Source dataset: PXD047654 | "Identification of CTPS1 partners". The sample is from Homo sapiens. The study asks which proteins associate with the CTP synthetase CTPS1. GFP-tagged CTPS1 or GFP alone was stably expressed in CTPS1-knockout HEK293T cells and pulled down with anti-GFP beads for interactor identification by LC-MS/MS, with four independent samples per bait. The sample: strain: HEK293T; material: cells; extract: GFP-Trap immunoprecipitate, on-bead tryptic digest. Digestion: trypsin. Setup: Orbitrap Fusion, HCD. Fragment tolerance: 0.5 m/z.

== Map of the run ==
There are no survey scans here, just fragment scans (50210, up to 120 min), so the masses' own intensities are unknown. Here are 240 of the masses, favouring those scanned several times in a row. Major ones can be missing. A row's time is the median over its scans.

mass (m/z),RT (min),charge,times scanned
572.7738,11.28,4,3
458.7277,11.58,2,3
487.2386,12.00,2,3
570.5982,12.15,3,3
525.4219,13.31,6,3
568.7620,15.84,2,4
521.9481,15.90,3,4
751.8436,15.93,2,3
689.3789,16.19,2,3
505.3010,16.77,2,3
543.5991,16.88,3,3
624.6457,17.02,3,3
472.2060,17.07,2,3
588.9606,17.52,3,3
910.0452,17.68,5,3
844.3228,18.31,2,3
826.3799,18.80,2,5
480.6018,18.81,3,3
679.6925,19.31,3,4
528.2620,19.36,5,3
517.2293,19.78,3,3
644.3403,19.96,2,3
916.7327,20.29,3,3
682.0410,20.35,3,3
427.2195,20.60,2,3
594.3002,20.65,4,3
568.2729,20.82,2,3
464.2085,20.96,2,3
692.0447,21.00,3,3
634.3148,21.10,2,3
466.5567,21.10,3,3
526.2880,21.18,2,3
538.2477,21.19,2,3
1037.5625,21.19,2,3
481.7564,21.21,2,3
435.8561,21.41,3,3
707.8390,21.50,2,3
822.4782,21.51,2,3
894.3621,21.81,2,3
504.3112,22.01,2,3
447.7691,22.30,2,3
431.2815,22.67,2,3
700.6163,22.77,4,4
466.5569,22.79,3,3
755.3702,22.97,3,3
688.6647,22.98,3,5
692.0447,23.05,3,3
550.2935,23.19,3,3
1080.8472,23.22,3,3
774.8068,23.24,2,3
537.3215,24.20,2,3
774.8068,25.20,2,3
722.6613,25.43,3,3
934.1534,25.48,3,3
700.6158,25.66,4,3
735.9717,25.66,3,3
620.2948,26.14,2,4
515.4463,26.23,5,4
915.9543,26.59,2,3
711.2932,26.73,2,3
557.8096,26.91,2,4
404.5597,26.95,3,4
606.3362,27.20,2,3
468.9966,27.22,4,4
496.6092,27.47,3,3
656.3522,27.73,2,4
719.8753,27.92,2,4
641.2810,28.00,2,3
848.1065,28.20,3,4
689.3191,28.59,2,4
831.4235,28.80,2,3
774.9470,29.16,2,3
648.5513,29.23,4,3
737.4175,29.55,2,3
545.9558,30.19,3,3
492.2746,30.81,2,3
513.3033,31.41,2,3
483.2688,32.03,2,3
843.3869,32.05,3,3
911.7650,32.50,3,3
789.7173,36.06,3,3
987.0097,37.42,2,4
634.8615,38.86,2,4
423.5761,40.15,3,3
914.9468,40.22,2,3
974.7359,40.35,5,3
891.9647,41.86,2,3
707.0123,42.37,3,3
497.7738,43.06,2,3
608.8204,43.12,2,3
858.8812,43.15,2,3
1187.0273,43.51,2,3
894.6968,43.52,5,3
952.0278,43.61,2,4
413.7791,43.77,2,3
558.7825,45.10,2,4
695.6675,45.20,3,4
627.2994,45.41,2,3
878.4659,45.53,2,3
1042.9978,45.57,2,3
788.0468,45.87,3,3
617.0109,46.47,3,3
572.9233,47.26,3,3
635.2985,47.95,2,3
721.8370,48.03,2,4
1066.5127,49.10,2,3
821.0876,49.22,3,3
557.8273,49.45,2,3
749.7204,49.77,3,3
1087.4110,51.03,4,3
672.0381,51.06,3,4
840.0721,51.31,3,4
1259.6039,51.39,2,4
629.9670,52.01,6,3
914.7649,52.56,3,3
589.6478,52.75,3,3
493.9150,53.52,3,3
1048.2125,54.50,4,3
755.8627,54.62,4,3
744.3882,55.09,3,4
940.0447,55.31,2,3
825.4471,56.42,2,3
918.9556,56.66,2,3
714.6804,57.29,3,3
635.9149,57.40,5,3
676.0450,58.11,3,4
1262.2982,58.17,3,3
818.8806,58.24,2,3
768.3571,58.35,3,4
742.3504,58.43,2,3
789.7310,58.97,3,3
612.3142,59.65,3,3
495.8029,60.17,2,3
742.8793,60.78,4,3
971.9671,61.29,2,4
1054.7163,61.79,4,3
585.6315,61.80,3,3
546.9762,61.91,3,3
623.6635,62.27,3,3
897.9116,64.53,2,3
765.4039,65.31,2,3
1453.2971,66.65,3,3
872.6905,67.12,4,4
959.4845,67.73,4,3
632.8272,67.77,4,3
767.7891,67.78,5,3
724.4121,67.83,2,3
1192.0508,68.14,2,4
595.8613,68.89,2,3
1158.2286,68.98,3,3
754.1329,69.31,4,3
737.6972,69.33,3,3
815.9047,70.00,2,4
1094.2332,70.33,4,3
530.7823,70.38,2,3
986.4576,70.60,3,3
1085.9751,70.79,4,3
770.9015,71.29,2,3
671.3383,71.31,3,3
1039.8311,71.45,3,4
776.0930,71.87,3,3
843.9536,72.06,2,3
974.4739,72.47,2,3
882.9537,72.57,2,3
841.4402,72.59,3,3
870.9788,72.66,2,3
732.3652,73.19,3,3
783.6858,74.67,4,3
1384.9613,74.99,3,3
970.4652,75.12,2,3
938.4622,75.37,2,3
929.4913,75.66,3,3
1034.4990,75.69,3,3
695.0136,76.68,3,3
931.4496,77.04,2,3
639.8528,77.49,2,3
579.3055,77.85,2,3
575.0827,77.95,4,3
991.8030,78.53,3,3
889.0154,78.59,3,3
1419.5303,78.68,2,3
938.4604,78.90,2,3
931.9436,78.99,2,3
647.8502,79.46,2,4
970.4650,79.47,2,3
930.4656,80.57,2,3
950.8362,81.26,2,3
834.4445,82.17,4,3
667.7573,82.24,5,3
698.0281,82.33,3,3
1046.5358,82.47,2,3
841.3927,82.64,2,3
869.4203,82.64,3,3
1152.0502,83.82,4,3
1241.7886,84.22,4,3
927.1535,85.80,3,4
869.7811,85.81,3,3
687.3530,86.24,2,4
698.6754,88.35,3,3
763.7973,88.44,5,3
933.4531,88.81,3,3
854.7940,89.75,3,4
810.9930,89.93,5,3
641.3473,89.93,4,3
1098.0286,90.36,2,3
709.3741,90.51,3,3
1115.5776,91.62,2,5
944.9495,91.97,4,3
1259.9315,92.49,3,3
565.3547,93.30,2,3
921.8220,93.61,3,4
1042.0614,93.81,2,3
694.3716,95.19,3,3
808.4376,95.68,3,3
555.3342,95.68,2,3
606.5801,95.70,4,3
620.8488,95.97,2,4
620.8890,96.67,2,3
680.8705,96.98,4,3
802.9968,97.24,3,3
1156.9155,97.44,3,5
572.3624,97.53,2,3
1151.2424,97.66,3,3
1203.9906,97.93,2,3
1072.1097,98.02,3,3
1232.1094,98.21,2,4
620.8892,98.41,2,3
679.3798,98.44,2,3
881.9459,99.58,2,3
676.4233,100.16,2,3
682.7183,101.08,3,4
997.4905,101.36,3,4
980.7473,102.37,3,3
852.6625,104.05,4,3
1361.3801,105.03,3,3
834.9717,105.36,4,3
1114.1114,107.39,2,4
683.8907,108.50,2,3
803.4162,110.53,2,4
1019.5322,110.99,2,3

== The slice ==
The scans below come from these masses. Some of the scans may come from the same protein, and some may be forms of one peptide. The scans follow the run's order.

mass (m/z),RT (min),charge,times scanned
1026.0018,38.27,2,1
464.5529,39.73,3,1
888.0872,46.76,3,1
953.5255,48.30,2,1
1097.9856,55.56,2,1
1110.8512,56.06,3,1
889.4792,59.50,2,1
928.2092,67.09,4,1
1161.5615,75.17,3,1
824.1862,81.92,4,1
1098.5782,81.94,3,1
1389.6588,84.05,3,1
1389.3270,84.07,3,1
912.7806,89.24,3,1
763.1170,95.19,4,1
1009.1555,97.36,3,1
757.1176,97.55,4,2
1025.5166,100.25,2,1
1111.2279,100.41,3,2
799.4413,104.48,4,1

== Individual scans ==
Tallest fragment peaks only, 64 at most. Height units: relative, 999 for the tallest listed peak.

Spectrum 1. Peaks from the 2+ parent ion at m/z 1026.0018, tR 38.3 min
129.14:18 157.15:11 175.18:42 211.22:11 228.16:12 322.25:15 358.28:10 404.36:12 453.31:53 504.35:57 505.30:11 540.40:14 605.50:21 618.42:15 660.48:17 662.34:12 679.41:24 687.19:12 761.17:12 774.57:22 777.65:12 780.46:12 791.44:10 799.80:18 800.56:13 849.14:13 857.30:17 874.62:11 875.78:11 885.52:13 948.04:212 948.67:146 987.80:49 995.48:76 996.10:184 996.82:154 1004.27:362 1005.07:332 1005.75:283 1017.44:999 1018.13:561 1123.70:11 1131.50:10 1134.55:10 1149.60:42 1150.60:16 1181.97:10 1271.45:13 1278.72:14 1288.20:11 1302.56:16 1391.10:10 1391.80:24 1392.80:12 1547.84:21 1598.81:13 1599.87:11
Ion assignments: 175.18 is y1; 322.25 is y2; 453.31 is y3; 504.35 is b4; 505.30 is b4 M+1; 679.41 is y5; 774.57 is y12²⁺; 780.46 is y6; 1017.44 is p-H2O²⁺; 1149.60 is y9; 1150.60 is y9 M+1; 1391.80 is y11; 1392.80 is y11 M+1; 1547.84 is y12; 1598.81 is b13; 1599.87 is b13 M+1
First choice: ARFERLETHMTPEMFR
Match confidence: firm

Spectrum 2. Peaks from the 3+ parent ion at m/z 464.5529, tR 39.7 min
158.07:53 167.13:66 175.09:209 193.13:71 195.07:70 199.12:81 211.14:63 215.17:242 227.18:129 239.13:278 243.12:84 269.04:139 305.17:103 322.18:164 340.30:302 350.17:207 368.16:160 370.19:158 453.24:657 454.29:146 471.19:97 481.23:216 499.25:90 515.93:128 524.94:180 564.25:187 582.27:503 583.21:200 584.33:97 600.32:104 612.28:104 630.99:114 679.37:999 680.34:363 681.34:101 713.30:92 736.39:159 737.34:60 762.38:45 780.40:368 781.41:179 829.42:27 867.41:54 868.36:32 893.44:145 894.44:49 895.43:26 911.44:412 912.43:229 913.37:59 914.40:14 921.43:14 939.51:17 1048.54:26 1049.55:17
Against scan 1, this peptide measures about 659.35 Da lighter. Recurring here: scan 1's y1, y2, y3, y5 and y6. Shifted by that mass: that scan's b13 to 939.51 (b8 here).
Ion assignments: 158.07 is y1-NH3; 175.09 is y1; 215.17 is a2; 227.18 is y3²⁺; 243.12 is b2; 305.17 is y2-NH3; 322.18 is y2; 340.30 is y5²⁺; 350.17 is y8³⁺; 453.24 is y3; 454.29 is y3 M+1; 481.23 is b4; 515.93 is y8-H2O²⁺; 524.94 is y8²⁺; 564.25 is y4-H2O; 582.27 is y4; 583.21 is y4 M+1; 600.32 is b10-H2O²⁺; 612.28 is b5; 630.99 is y10-H2O²⁺; 679.37 is y5; 680.34 is y5 M+1; 713.30 is b6; 762.38 is y6-H2O; 780.40 is y6; 781.41 is y6 M+1; 893.44 is y7-H2O; 911.44 is y7; 912.43 is y7 M+1; 921.43 is b8-H2O; 939.51 is b8; 1048.54 is y8; 1049.55 is y8 M+1
First choice: LETHMTPEMFR
Match confidence: firm

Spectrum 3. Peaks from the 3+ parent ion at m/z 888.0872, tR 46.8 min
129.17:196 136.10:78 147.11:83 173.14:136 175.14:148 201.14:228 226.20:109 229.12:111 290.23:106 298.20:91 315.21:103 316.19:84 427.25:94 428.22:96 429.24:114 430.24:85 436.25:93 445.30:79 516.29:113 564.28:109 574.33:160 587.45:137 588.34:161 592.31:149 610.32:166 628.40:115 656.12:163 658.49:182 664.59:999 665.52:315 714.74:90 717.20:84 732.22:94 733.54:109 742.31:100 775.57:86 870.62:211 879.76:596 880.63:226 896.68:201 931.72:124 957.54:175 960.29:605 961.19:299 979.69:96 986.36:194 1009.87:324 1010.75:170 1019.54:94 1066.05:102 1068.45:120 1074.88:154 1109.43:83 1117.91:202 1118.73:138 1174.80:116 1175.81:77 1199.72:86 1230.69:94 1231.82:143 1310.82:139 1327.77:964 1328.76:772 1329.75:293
Ion assignments: 129.17 is y1-H2O; 136.10 is immonium Y; 147.11 is y1; 173.14 is a2; 201.14 is b2; 298.20 is b3-NH3; 315.21 is b3; 427.25 is y4-H2O; 429.24 is b4; 445.30 is y4; 516.29 is b5; 587.45 is y10²⁺; 658.49 is y6; 664.59 is y12²⁺; 717.20 is b15²⁺; 742.31 is y14²⁺; 931.72 is y18²⁺; 957.54 is y8-H2O; 960.29 is y19²⁺; 1009.87 is y20²⁺; 1109.43 is b22²⁺ or y22-NH3²⁺; 1117.91 is y22²⁺; 1174.80 is y23²⁺; 1230.69 is y11; 1231.82 is y24²⁺; 1327.77 is y12; 1328.76 is y12 M+1
First choice: AENNSEVGASGYGVPGPTW[Oxidation]DRGANLK
Match confidence: fair

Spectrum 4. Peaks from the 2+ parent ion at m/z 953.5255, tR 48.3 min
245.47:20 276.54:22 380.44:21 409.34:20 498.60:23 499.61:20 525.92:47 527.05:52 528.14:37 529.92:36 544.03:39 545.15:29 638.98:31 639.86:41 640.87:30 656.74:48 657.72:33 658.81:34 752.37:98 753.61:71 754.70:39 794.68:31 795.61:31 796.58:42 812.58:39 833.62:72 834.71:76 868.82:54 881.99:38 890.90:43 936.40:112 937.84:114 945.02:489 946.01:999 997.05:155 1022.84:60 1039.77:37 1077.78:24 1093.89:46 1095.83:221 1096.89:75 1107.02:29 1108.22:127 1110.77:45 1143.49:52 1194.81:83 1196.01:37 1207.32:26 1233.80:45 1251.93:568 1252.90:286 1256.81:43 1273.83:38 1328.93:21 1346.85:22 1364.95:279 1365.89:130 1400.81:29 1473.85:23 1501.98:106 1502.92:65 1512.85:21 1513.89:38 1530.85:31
Ion assignments: 794.68 is b7-NH3; 796.58 is y7; 945.02 is p-H2O²⁺; 1039.77 is b9; 1077.78 is y10-H2O; 1095.83 is y10; 1096.89 is y10 M+1; 1110.77 is b10; 1194.81 is y11; 1196.01 is y11 M+1; 1233.80 is y12-H2O; 1251.93 is y12; 1252.90 is y12 M+1; 1256.81 is b11-NH3; 1273.83 is b11; 1346.85 is y13-H2O; 1364.95 is y13; 1365.89 is y13 M+1; 1400.81 is b13-NH3; 1501.98 is y14; 1512.85 is b14-H2O; 1513.89 is b14-NH3; 1530.85 is b14
First choice: QLYHLGVVEAYSGLTKK
Match confidence: firm

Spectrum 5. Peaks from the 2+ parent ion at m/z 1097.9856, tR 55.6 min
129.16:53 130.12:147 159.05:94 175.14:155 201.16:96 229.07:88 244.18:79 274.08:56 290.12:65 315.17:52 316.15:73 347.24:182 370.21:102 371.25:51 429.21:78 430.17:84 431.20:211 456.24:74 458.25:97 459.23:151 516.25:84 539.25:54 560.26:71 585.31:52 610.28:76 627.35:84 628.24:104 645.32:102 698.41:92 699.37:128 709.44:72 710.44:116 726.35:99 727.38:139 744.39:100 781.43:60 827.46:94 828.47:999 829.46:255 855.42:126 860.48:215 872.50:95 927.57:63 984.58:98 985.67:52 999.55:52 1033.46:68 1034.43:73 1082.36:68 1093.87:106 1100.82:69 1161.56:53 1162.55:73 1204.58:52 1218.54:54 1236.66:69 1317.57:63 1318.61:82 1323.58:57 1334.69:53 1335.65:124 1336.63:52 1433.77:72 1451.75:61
Ion assignments: none
First choice: no confident match

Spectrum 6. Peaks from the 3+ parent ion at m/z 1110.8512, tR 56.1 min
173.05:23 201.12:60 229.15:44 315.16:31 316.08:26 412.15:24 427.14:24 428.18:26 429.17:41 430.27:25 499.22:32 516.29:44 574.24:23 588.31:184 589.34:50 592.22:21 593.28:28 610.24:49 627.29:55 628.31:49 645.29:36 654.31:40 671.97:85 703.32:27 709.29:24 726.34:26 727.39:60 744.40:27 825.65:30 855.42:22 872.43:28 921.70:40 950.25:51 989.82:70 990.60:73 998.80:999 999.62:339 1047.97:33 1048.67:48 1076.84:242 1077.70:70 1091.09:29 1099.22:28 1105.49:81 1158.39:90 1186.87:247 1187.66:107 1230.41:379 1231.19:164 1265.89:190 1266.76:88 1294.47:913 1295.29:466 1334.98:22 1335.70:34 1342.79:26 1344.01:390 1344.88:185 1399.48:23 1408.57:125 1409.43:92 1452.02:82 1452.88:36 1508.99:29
Ion assignments: 173.05 is a2; 201.12 is b2; 315.16 is b3; 412.15 is b4-NH3; 429.17 is b4; 499.22 is b5-NH3; 516.29 is b5; 588.31 is y4; 589.34 is y4 M+1; 627.29 is b6-H2O; 645.29 is b6; 671.97 is y11²⁺; 703.32 is y5; 726.34 is b7-H2O; 727.39 is b7-NH3; 744.40 is b7; 855.42 is b9-NH3; 872.43 is b9; 921.70 is y15²⁺; 950.25 is y16²⁺; 998.80 is y17²⁺; 1047.97 is y18²⁺; 1076.84 is y19²⁺; 1158.39 is y20²⁺; 1186.87 is y21²⁺; 1230.41 is y22²⁺; 1265.89 is y23²⁺; 1294.47 is y24²⁺; 1335.70 is b14; 1342.79 is y11; 1344.01 is y25²⁺; 1408.57 is y26²⁺; 1452.02 is y27²⁺; 1508.99 is y28²⁺
First choice: AENNSEVGASGYGVPGPTWDRGANLKDYYSR
Match confidence: firm

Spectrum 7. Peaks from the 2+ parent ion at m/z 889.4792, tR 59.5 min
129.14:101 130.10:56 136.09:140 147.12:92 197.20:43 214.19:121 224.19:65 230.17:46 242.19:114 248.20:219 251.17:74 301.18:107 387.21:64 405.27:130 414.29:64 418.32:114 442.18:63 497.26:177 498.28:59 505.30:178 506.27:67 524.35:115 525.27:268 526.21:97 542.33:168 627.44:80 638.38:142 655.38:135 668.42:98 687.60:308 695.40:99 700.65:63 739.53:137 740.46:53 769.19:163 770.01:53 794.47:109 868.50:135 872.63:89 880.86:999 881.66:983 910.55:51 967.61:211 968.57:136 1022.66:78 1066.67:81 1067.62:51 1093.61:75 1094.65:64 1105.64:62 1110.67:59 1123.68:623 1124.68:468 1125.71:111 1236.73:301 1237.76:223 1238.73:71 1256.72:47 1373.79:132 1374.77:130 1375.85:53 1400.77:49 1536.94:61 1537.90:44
Relative to scan 4, this peptide measures about 128.09 Da lighter. Shared peaks include that scan's b10. Moved by the same mass: scan 4's y7 to 668.42 (y6 here), y10 to 967.61 (y9 here), y11 to 1066.67 (y10 here), y12 to 1123.68 (y11 here), y13 to 1236.73 (y12 here).
Ion assignments: 129.14 is y1-H2O; 136.09 is immonium Y; 147.12 is y1; 214.19 is a2; 224.19 is b2-H2O; 230.17 is y2-H2O; 242.19 is b2; 248.20 is y2; 387.21 is b3-H2O; 405.27 is b3; 418.32 is y4; 505.30 is y5; 506.27 is y5 M+1; 524.35 is b4-H2O; 525.27 is b4-NH3; 526.21 is b4-NH3 M+1; 542.33 is b4; 627.44 is a5; 638.38 is b5-NH3; 655.38 is b5; 668.42 is y6; 687.60 is y13²⁺; 695.40 is b6-NH3; 739.53 is y7; 740.46 is y7 M+1; 769.19 is y14²⁺; 794.47 is b7-NH3; 868.50 is y8; 880.86 is p-H2O²⁺; 910.55 is b8; 967.61 is y9; 968.57 is y9 M+1; 1022.66 is b9-NH3; 1066.67 is y10; 1067.62 is y10 M+1; 1093.61 is b10-NH3; 1094.65 is b10-NH3 M+1; 1105.64 is y11-H2O; 1110.67 is b10; 1123.68 is y11; 1124.68 is y11 M+1; 1236.73 is y12; 1237.76 is y12 M+1; 1256.72 is b11-NH3; 1373.79 is y13; 1374.77 is y13 M+1; 1400.77 is b13-NH3; 1536.94 is y14; 1537.90 is y14 M+1
First choice: QLYHLGVVEAYSGLTK
Match confidence: firm

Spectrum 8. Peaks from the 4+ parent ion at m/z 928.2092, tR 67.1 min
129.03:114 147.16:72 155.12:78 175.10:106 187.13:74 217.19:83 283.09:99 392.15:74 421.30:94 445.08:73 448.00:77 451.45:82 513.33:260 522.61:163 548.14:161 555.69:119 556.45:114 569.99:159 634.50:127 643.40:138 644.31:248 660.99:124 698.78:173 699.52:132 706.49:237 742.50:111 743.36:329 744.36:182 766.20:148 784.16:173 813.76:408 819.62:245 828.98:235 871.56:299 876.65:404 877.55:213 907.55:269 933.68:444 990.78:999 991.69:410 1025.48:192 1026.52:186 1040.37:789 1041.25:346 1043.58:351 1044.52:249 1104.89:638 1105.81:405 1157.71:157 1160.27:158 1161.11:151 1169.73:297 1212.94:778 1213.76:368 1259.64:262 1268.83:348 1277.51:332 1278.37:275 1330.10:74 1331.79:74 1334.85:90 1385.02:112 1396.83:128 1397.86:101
Ion assignments: 175.10 is y1; 522.61 is b9²⁺; 643.40 is b11²⁺; 644.31 is b5; 660.99 is y18³⁺; 698.78 is y12²⁺; 743.36 is b6; 744.36 is b6 M+1; 784.16 is y14²⁺; 819.62 is y15²⁺; 871.56 is b7; 876.65 is y16²⁺; 990.78 is y18²⁺; 1025.48 is b9-H2O; 1040.37 is y19²⁺; 1043.58 is b9; 1044.52 is b9 M+1; 1104.89 is y20²⁺; 1160.27 is y21-H2O²⁺; 1212.94 is y22²⁺; 1259.64 is y11; 1277.51 is y23²⁺; 1396.83 is y12; 1397.86 is y12 M+1
First choice: KEEQEVQATLESEEVDLNAGLHGNWTLENAKAR with an M+1 precursor
Match confidence: fair
Also possible: KEEQEVQATLESEEVDLN[Deamidated]AGLHGNWTLENAKAR (speculative)
Deamidation and a 13C precursor both add about 1 Da.

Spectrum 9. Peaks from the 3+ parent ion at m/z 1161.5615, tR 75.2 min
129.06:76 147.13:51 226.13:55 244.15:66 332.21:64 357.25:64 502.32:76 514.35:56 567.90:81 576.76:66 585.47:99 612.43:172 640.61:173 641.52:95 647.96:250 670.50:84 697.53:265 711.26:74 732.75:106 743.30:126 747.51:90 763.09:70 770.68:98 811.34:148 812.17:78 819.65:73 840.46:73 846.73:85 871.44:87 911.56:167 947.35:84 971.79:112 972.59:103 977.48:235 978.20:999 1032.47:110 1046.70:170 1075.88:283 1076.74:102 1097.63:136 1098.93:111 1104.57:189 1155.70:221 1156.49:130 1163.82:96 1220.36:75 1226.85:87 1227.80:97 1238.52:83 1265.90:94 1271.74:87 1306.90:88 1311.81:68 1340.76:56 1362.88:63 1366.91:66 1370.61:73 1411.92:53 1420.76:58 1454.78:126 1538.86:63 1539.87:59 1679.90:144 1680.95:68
Ion assignments: 129.06 is y1-H2O; 147.13 is y1; 332.21 is y3; 585.47 is y10²⁺; 670.50 is y12²⁺; 743.30 is b6; 763.09 is y14²⁺; 819.65 is y15²⁺; 871.44 is b7; 1032.47 is y9; 1046.70 is y19-H2O²⁺; 1075.88 is y29³⁺; 1098.93 is y20²⁺; 1163.82 is y21²⁺; 1220.36 is y22²⁺; 1370.61 is y25²⁺; 1454.78 is b26²⁺
First choice: KEEQEVQATLESEEVDLNAGLHGNWTLENAK with an M+1 precursor
Match confidence: fair

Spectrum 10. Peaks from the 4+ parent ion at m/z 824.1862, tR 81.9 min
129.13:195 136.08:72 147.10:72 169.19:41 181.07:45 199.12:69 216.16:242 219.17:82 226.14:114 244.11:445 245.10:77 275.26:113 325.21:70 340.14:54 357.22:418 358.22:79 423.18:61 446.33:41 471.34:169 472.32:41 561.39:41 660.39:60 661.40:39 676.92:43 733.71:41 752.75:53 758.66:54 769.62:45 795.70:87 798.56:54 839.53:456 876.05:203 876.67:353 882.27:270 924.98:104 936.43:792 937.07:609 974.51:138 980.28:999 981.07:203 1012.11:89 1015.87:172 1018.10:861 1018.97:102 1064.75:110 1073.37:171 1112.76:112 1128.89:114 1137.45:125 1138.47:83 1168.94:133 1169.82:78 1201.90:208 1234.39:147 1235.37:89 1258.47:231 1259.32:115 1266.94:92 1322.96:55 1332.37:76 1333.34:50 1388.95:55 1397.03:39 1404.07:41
Ion assignments: 129.13 is y1-H2O; 136.08 is immonium Y; 147.10 is y1; 216.16 is a2; 226.14 is b2-H2O; 244.11 is b2; 275.26 is y2; 340.14 is b3-NH3; 357.22 is b3; 358.22 is b3 M+1; 471.34 is y4; 472.32 is y4 M+1; 676.92 is y11²⁺; 733.71 is y12²⁺; 839.53 is y21³⁺; 882.27 is y22³⁺; 936.43 is y23³⁺; 980.28 is y24³⁺; 1015.87 is y17²⁺; 1073.37 is y18²⁺; 1137.45 is y19²⁺; 1201.90 is y20²⁺; 1234.39 is b20²⁺; 1258.47 is y21²⁺; 1404.07 is y23²⁺
First choice: NELMYQLEQDHDLQAILQERELLPVKK
Match confidence: firm

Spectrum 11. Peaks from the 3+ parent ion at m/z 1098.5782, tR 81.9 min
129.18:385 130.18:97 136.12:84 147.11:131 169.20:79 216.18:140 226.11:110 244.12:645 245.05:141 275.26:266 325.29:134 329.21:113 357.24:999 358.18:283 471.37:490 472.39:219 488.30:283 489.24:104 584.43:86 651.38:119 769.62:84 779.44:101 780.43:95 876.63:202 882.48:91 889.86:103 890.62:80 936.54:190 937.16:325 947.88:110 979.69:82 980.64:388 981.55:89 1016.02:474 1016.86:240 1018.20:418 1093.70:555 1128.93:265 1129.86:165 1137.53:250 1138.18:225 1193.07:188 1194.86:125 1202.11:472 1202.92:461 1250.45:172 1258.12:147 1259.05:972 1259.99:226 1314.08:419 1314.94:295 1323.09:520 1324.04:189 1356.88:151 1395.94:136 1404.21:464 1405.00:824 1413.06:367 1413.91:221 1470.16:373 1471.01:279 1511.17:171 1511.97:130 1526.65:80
Same neutral mass as scan 10, at another charge and at about the same time. Shared peaks include scan 10's y1, y2, y4, y17²⁺, y19²⁺, y20²⁺, y21²⁺ and y23²⁺.
Ion assignments: 129.18 is y1-H2O; 136.12 is immonium Y; 147.11 is y1; 216.18 is a2; 226.11 is b2-H2O; 244.12 is b2; 275.26 is y2; 329.21 is a3; 357.24 is b3; 358.18 is b3 M+1; 471.37 is y4; 488.30 is b4; 489.24 is b4 M+1; 584.43 is y5; 651.38 is b5; 779.44 is b6; 889.86 is y15²⁺; 1016.02 is y17²⁺; 1093.70 is y9-H2O; 1137.53 is y19²⁺; 1202.11 is y20²⁺; 1258.12 is y21²⁺; 1404.21 is y23²⁺
First choice: NELMYQLEQDHDLQAILQERELLPVKK
Match confidence: firm

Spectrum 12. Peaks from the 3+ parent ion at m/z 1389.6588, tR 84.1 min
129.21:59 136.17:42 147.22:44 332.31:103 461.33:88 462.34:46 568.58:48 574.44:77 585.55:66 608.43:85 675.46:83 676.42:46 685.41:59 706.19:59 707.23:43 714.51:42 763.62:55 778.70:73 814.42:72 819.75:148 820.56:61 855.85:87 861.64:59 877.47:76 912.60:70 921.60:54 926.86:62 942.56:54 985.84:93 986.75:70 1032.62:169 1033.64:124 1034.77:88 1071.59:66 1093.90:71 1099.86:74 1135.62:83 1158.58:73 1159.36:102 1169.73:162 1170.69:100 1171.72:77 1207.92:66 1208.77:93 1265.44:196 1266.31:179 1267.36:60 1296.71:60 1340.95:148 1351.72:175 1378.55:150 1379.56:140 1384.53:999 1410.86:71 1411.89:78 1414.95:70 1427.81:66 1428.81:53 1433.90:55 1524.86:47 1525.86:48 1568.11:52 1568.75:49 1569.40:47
Ion assignments: 129.21 is y1-H2O; 136.17 is immonium Y; 147.22 is y1; 332.31 is y3; 461.33 is y4; 574.44 is y5; 585.55 is y10²⁺; 675.46 is y6; 676.42 is y6 M+1; 685.41 is b5; 714.51 is b11²⁺; 814.42 is b13²⁺; 819.75 is y15²⁺; 861.64 is y7; 921.60 is b15²⁺; 942.56 is b7; 1032.62 is y9; 1033.64 is y9 M+1; 1071.59 is b8; 1158.58 is b19²⁺; 1169.73 is y10; 1170.69 is y10 M+1; 1265.44 is b21²⁺; 1351.72 is y35³⁺; 1410.86 is y13; 1414.95 is b24²⁺; 1427.81 is b11; 1428.81 is b11 M+1; 1524.86 is y14; 1525.86 is y14 M+1
First choice: DYYSRKEEQEVQ[Deamidated]ATLESEEVDLNAGLHGNWTLENAK
Match confidence: speculative
Also possible: DYYSRKEEQEVQATLESEEVDLNAGLHGNWTLENAK with an M+1 precursor (speculative); DYYSRKEEQ[Deamidated]EVQATLESEEVDLNAGLHGNWTLENAK (speculative)

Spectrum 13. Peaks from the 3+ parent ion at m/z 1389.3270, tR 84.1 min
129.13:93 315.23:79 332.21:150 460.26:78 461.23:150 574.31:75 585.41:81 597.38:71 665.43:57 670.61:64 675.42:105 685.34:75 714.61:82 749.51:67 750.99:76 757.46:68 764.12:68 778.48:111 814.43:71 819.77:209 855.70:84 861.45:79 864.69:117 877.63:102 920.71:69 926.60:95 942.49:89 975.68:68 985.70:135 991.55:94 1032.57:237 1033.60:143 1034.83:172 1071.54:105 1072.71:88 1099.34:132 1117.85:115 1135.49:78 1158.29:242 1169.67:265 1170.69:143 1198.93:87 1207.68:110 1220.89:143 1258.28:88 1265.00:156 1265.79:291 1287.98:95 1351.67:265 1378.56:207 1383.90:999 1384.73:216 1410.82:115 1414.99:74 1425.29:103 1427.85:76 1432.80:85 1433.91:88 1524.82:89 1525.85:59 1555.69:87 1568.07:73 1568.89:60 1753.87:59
Ion assignments: 129.13 is y1-H2O; 315.23 is y3-NH3; 332.21 is y3; 461.23 is y4; 574.31 is y5; 585.41 is y10²⁺; 670.61 is y12²⁺; 675.42 is y6; 685.34 is b5; 714.61 is b11²⁺; 778.48 is b12²⁺; 819.77 is y15²⁺; 861.45 is y7; 864.69 is b14²⁺; 926.60 is y17²⁺; 942.49 is b7; 975.68 is y8; 985.70 is b16²⁺; 1032.57 is y9; 1033.60 is y9 M+1; 1071.54 is b8; 1072.71 is b8 M+1; 1099.34 is y20²⁺; 1158.29 is b19²⁺; 1169.67 is y10; 1170.69 is y10 M+1; 1207.68 is b20²⁺; 1265.00 is b21²⁺; 1378.56 is b23²⁺; 1410.82 is y13; 1427.85 is b11; 1433.91 is b25-H2O²⁺; 1524.82 is y14; 1525.85 is y14 M+1; 1555.69 is b12; 1568.07 is b27²⁺
First choice: DYYSRKEEQEVQATLESEEVDLNAGLHGNWTLENAK
Match confidence: firm

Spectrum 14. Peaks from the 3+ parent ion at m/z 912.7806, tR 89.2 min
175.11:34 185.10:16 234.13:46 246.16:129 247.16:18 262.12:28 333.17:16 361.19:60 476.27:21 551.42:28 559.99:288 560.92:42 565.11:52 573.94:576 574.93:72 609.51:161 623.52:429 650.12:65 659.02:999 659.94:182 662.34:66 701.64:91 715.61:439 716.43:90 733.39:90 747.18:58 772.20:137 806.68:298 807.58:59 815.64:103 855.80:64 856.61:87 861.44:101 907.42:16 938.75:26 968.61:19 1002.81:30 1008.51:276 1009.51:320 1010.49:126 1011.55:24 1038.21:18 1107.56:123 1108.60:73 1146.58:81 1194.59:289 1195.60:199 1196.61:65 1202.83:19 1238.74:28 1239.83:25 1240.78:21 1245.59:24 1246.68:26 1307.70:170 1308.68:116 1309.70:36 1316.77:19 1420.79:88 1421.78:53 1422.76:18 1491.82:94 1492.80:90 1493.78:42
Ion assignments: 175.11 is y1; 234.13 is a2; 246.16 is y2; 262.12 is b2; 333.17 is b3; 361.19 is y3; 476.27 is y4; 573.94 is b10²⁺; 623.52 is b11²⁺; 659.02 is b12²⁺; 662.34 is y5; 715.61 is b13²⁺; 733.39 is y6; 772.20 is b14²⁺; 806.68 is b15-H2O²⁺; 815.64 is b15²⁺; 861.44 is y7; 938.75 is b17²⁺; 1002.81 is b18²⁺; 1008.51 is y8; 1009.51 is b9; 1010.49 is b9 M+1; 1107.56 is y9; 1108.60 is y9 M+1; 1146.58 is b10; 1194.59 is y10; 1195.60 is y10 M+1; 1245.59 is b11; 1307.70 is y11; 1308.68 is y11 M+1; 1316.77 is b12; 1420.79 is y12; 1421.78 is y12 M+1; 1491.82 is y13; 1492.80 is y13 M+1
First choice: NFAGNRFSDHVALLSVFQAWDDAR
Match confidence: firm

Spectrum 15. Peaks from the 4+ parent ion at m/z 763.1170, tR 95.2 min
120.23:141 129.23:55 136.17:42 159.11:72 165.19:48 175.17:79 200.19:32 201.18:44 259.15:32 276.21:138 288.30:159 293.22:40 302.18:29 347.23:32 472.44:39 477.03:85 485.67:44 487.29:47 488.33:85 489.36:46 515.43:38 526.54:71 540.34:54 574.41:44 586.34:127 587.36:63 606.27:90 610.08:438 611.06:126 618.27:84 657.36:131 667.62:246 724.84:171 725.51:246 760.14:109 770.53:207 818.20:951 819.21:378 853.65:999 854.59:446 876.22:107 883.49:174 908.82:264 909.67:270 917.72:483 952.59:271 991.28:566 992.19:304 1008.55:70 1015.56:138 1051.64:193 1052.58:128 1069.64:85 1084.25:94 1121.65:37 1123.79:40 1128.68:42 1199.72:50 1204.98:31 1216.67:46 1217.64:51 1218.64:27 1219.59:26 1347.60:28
Ion assignments: 120.23 is immonium F; 159.11 is immonium W; 175.17 is y1; 288.30 is y2; 487.29 is b4; 488.33 is y4; 574.41 is y10²⁺; 586.34 is b5; 587.36 is b5 M+1; 610.08 is y11²⁺; 657.36 is b6; 667.62 is y12²⁺; 724.84 is y13²⁺; 770.53 is b7; 818.20 is y14²⁺; 853.65 is y15²⁺; 883.49 is b8; 917.72 is y16²⁺; 991.28 is y17²⁺; 1051.64 is b10-H2O; 1052.58 is b10-H2O M+1; 1069.64 is b10; 1084.25 is y19²⁺; 1216.67 is b11
First choice: FSDHVALLSVFQAWDDARMGGEEAEIR
Match confidence: firm

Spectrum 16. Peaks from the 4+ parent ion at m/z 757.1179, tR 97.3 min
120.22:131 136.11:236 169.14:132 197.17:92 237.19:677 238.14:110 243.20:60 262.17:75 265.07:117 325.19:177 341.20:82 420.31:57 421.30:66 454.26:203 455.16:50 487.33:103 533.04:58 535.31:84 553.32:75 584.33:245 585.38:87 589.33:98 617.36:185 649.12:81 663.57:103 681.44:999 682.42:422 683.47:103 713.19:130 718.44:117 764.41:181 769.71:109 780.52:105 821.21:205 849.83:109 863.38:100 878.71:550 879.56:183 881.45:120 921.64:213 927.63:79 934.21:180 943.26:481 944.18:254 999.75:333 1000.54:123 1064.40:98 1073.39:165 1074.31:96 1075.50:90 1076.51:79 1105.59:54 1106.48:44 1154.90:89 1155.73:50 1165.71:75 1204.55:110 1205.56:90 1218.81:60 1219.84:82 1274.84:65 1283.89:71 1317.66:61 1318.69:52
Ion assignments: 120.22 is immonium F; 136.11 is immonium Y; 237.19 is a2; 262.17 is y2; 265.07 is b2; 341.20 is y6²⁺; 487.33 is y4; 533.04 is y9²⁺; 584.33 is y5; 585.38 is y5 M+1; 589.33 is b5; 649.12 is y11²⁺; 681.44 is y6; 682.42 is y6 M+1; 713.19 is y12²⁺; 718.44 is b6; 769.71 is y13²⁺; 780.52 is y7; 821.21 is y14²⁺; 863.38 is b7-H2O; 878.71 is y15²⁺; 881.45 is b7; 927.63 is y8; 934.21 is y16-H2O²⁺; 943.26 is y16²⁺; 999.75 is y17²⁺; 1073.39 is y18²⁺; 1154.90 is y19²⁺; 1165.71 is y10
First choice: TYPVQEYFLEDCIQMTHFVPPPKDK
Match confidence: firm

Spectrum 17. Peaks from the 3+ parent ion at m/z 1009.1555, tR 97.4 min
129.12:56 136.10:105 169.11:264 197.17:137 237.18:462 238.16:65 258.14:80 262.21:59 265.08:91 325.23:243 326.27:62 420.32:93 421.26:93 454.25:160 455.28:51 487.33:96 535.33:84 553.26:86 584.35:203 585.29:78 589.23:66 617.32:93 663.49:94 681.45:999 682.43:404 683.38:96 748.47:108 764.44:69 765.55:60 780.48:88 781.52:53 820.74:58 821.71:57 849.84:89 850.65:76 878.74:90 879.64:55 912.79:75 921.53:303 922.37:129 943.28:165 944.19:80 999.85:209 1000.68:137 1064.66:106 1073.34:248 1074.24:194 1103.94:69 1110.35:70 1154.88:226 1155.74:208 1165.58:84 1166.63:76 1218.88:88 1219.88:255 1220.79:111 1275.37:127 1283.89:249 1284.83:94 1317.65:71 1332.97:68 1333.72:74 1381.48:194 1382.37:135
Same neutral mass as scan 16, at another charge and at about the same time. The peaks in common include scan 16's y6, y7, y10, y15²⁺, y16²⁺, y17²⁺, y18²⁺ and y19²⁺.
Ion assignments: 129.12 is y1-H2O; 136.10 is immonium Y; 237.18 is a2; 262.21 is y2; 265.08 is b2; 487.33 is y4; 584.35 is y5; 585.29 is y5 M+1; 589.23 is b5; 663.49 is y6-H2O; 681.45 is y6; 682.43 is y6 M+1; 780.48 is y7; 781.52 is y7 M+1; 878.74 is y15²⁺; 921.53 is y23³⁺; 943.28 is y16²⁺; 999.85 is y17²⁺; 1064.66 is y9; 1073.34 is y18²⁺; 1154.88 is y19²⁺; 1165.58 is y10; 1166.63 is y10 M+1; 1332.97 is y22²⁺; 1381.48 is y23²⁺
First choice: TYPVQEYFLEDCIQMTHFVPPPKDK
Match confidence: firm

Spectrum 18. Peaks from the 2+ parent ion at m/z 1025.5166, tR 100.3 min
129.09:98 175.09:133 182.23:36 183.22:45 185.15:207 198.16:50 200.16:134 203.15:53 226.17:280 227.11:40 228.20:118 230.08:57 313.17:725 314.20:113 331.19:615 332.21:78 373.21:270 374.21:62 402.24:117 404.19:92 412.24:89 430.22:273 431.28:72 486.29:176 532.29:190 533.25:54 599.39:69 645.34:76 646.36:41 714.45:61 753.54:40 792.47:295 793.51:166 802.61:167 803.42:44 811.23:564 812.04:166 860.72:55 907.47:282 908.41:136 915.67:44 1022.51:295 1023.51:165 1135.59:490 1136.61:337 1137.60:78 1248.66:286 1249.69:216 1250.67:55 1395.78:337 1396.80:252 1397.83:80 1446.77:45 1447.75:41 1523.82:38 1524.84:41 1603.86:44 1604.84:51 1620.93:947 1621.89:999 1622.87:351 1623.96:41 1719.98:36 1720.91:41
Ion assignments: 175.09 is y1 or a2; 185.15 is b2-H2O; 203.15 is b2; 313.17 is b3-H2O; 331.19 is b3; 402.24 is a4; 404.19 is y3; 412.24 is b4-H2O; 430.22 is b4; 431.28 is b4 M+1; 532.29 is y4; 533.25 is y4 M+1; 645.34 is y5; 646.36 is y5 M+1; 753.54 is y12-H2O²⁺; 792.47 is y6; 793.51 is y6 M+1; 811.23 is y13²⁺; 860.72 is y14²⁺; 907.47 is y7; 908.41 is y7 M+1; 1022.51 is y8; 1023.51 is y8 M+1; 1135.59 is y9; 1136.61 is y9 M+1; 1248.66 is y10; 1249.69 is y10 M+1; 1395.78 is y11; 1396.80 is y11 M+1; 1523.82 is y12; 1524.84 is y12 M+1; 1603.86 is y13-NH3; 1604.84 is y13-NH3 M+1; 1620.93 is y13; 1621.89 is y13 M+1; 1719.98 is y14; 1720.91 is y14 M+1
First choice: TTQVPQFILDDFIQNDR
Match confidence: firm

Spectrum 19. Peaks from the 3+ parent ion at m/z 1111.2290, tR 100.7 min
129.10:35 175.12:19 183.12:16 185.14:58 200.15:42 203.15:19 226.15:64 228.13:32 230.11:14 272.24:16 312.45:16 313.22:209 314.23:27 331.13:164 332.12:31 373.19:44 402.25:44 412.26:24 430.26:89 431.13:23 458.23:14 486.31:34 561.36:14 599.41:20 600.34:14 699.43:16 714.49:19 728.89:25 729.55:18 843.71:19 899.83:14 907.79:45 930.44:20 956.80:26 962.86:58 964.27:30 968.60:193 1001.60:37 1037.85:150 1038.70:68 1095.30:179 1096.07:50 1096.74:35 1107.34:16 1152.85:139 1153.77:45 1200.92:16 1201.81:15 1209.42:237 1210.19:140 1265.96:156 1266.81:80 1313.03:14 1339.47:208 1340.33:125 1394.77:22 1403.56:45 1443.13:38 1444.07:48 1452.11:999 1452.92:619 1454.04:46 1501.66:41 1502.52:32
Compared with scan 18, the neutral mass is about 1281.65 Da heavier. Recurring here: scan 18's b2, b3 and b4. Shifted by that mass, divided by the ion's charge: scan 18's y13²⁺ to 1452.11 (y25²⁺ here).
Ion assignments: 185.14 is b2-H2O; 203.15 is b2; 313.22 is b3-H2O; 331.13 is b3; 412.26 is b4-H2O; 430.26 is b4; 431.13 is b4 M+1; 699.43 is y6; 728.89 is y13²⁺; 907.79 is y16²⁺; 964.27 is y17²⁺; 968.60 is y25³⁺; 1037.85 is y18²⁺; 1095.30 is y19²⁺; 1152.85 is y20²⁺; 1209.42 is y21²⁺; 1265.96 is y22²⁺; 1339.47 is y23²⁺; 1403.56 is y24²⁺; 1452.11 is y25²⁺
First choice: TTQVPQFILDDFIQNDRAAECNIVVTQPR
Match confidence: firm

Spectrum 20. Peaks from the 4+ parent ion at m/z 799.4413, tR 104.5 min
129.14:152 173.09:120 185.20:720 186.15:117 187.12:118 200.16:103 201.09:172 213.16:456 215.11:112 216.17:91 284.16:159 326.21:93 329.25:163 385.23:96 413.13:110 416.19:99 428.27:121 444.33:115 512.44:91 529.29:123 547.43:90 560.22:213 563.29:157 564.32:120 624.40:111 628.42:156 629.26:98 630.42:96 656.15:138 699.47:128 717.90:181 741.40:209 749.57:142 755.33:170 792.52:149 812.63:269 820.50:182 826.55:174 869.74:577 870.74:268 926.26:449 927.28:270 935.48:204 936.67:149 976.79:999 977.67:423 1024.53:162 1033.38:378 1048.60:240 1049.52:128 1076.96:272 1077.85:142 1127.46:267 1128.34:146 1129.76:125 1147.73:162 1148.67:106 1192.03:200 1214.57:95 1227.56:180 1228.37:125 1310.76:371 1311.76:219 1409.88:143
Ion assignments: 129.14 is y1-H2O; 185.20 is a2; 213.16 is b2; 326.21 is b3; 628.42 is b6; 630.42 is y5; 741.40 is b7; 812.63 is y14²⁺ or b8; 820.50 is y7; 869.74 is y15²⁺; 926.26 is y16²⁺; 935.48 is y8; 936.67 is y8 M+1; 976.79 is y17²⁺; 1033.38 is y18²⁺; 1048.60 is y9; 1049.52 is y9 M+1; 1076.96 is y19²⁺; 1127.46 is y20²⁺; 1147.73 is y10; 1148.67 is y10 M+1; 1192.03 is y21²⁺; 1227.56 is y22²⁺; 1310.76 is y11; 1311.76 is y11 M+1; 1409.88 is y12
First choice: VILSTNIAETSITINDVVYVIDSCKQKVK with an M+1 precursor
Match confidence: good
Also possible: VILSTNIAETSITIN[Deamidated]DVVYVIDSCKQKVK (speculative)
Deamidation and a 13C precursor both add about 1 Da.

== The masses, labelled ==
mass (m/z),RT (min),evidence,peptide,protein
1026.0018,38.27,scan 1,ARFERLETHMTPEMFR,DHX9
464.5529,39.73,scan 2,LETHMTPEMFR,DHX9
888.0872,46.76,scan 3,AENNSEVGASGYGVPGPTW[Oxidation]DRGANLK (uncertain),"DHX9, if the peptide is right"
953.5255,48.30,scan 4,QLYHLGVVEAYSGLTKK,DHX9
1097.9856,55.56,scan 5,unassigned,-
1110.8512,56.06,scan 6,AENNSEVGASGYGVPGPTWDRGANLKDYYSR,DHX9
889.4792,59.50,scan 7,QLYHLGVVEAYSGLTK,DHX9
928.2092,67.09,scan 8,KEEQEVQATLESEEVDLNAGLHGNWTLENAKAR with an M+1 precursor (uncertain),DHX9
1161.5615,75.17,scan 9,KEEQEVQATLESEEVDLNAGLHGNWTLENAK with an M+1 precursor (uncertain),"DHX9, if the peptide is right"
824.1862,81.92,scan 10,NELMYQLEQDHDLQAILQERELLPVKK,DHX9
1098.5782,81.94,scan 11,NELMYQLEQDHDLQAILQERELLPVKK,DHX9
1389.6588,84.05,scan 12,DYYSRKEEQEVQ[Deamidated]ATLESEEVDLNAGLHGNWTLENAK (modification uncertain),DHX9
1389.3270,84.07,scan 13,DYYSRKEEQEVQATLESEEVDLNAGLHGNWTLENAK,DHX9
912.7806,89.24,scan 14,NFAGNRFSDHVALLSVFQAWDDAR,DHX9
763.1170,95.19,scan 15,FSDHVALLSVFQAWDDARMGGEEAEIR,DHX9
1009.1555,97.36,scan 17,TYPVQEYFLEDCIQMTHFVPPPKDK,DHX9
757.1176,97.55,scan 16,TYPVQEYFLEDCIQMTHFVPPPKDK,DHX9
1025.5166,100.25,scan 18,TTQVPQFILDDFIQNDR,DHX9
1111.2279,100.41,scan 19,TTQVPQFILDDFIQNDRAAECNIVVTQPR,DHX9
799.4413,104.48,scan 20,VILSTNIAETSITINDVVYVIDSCKQKVK with an M+1 precursor,DHX9

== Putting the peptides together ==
- Scans 1, 2, 4, 6, 7, 8, 10, 11, 12, 13, 14, 15, 16, 17, 18, 19 and 20: 14 peptides of ATP-dependent RNA helicase A (DHX9, Q08211). These scans cover residues 121-184, 249-265, 366-392, 418-446, 567-591, 709-737, 780-795 and 906-938 of its 1270 residues. Scans 3 and 9 may belong here too.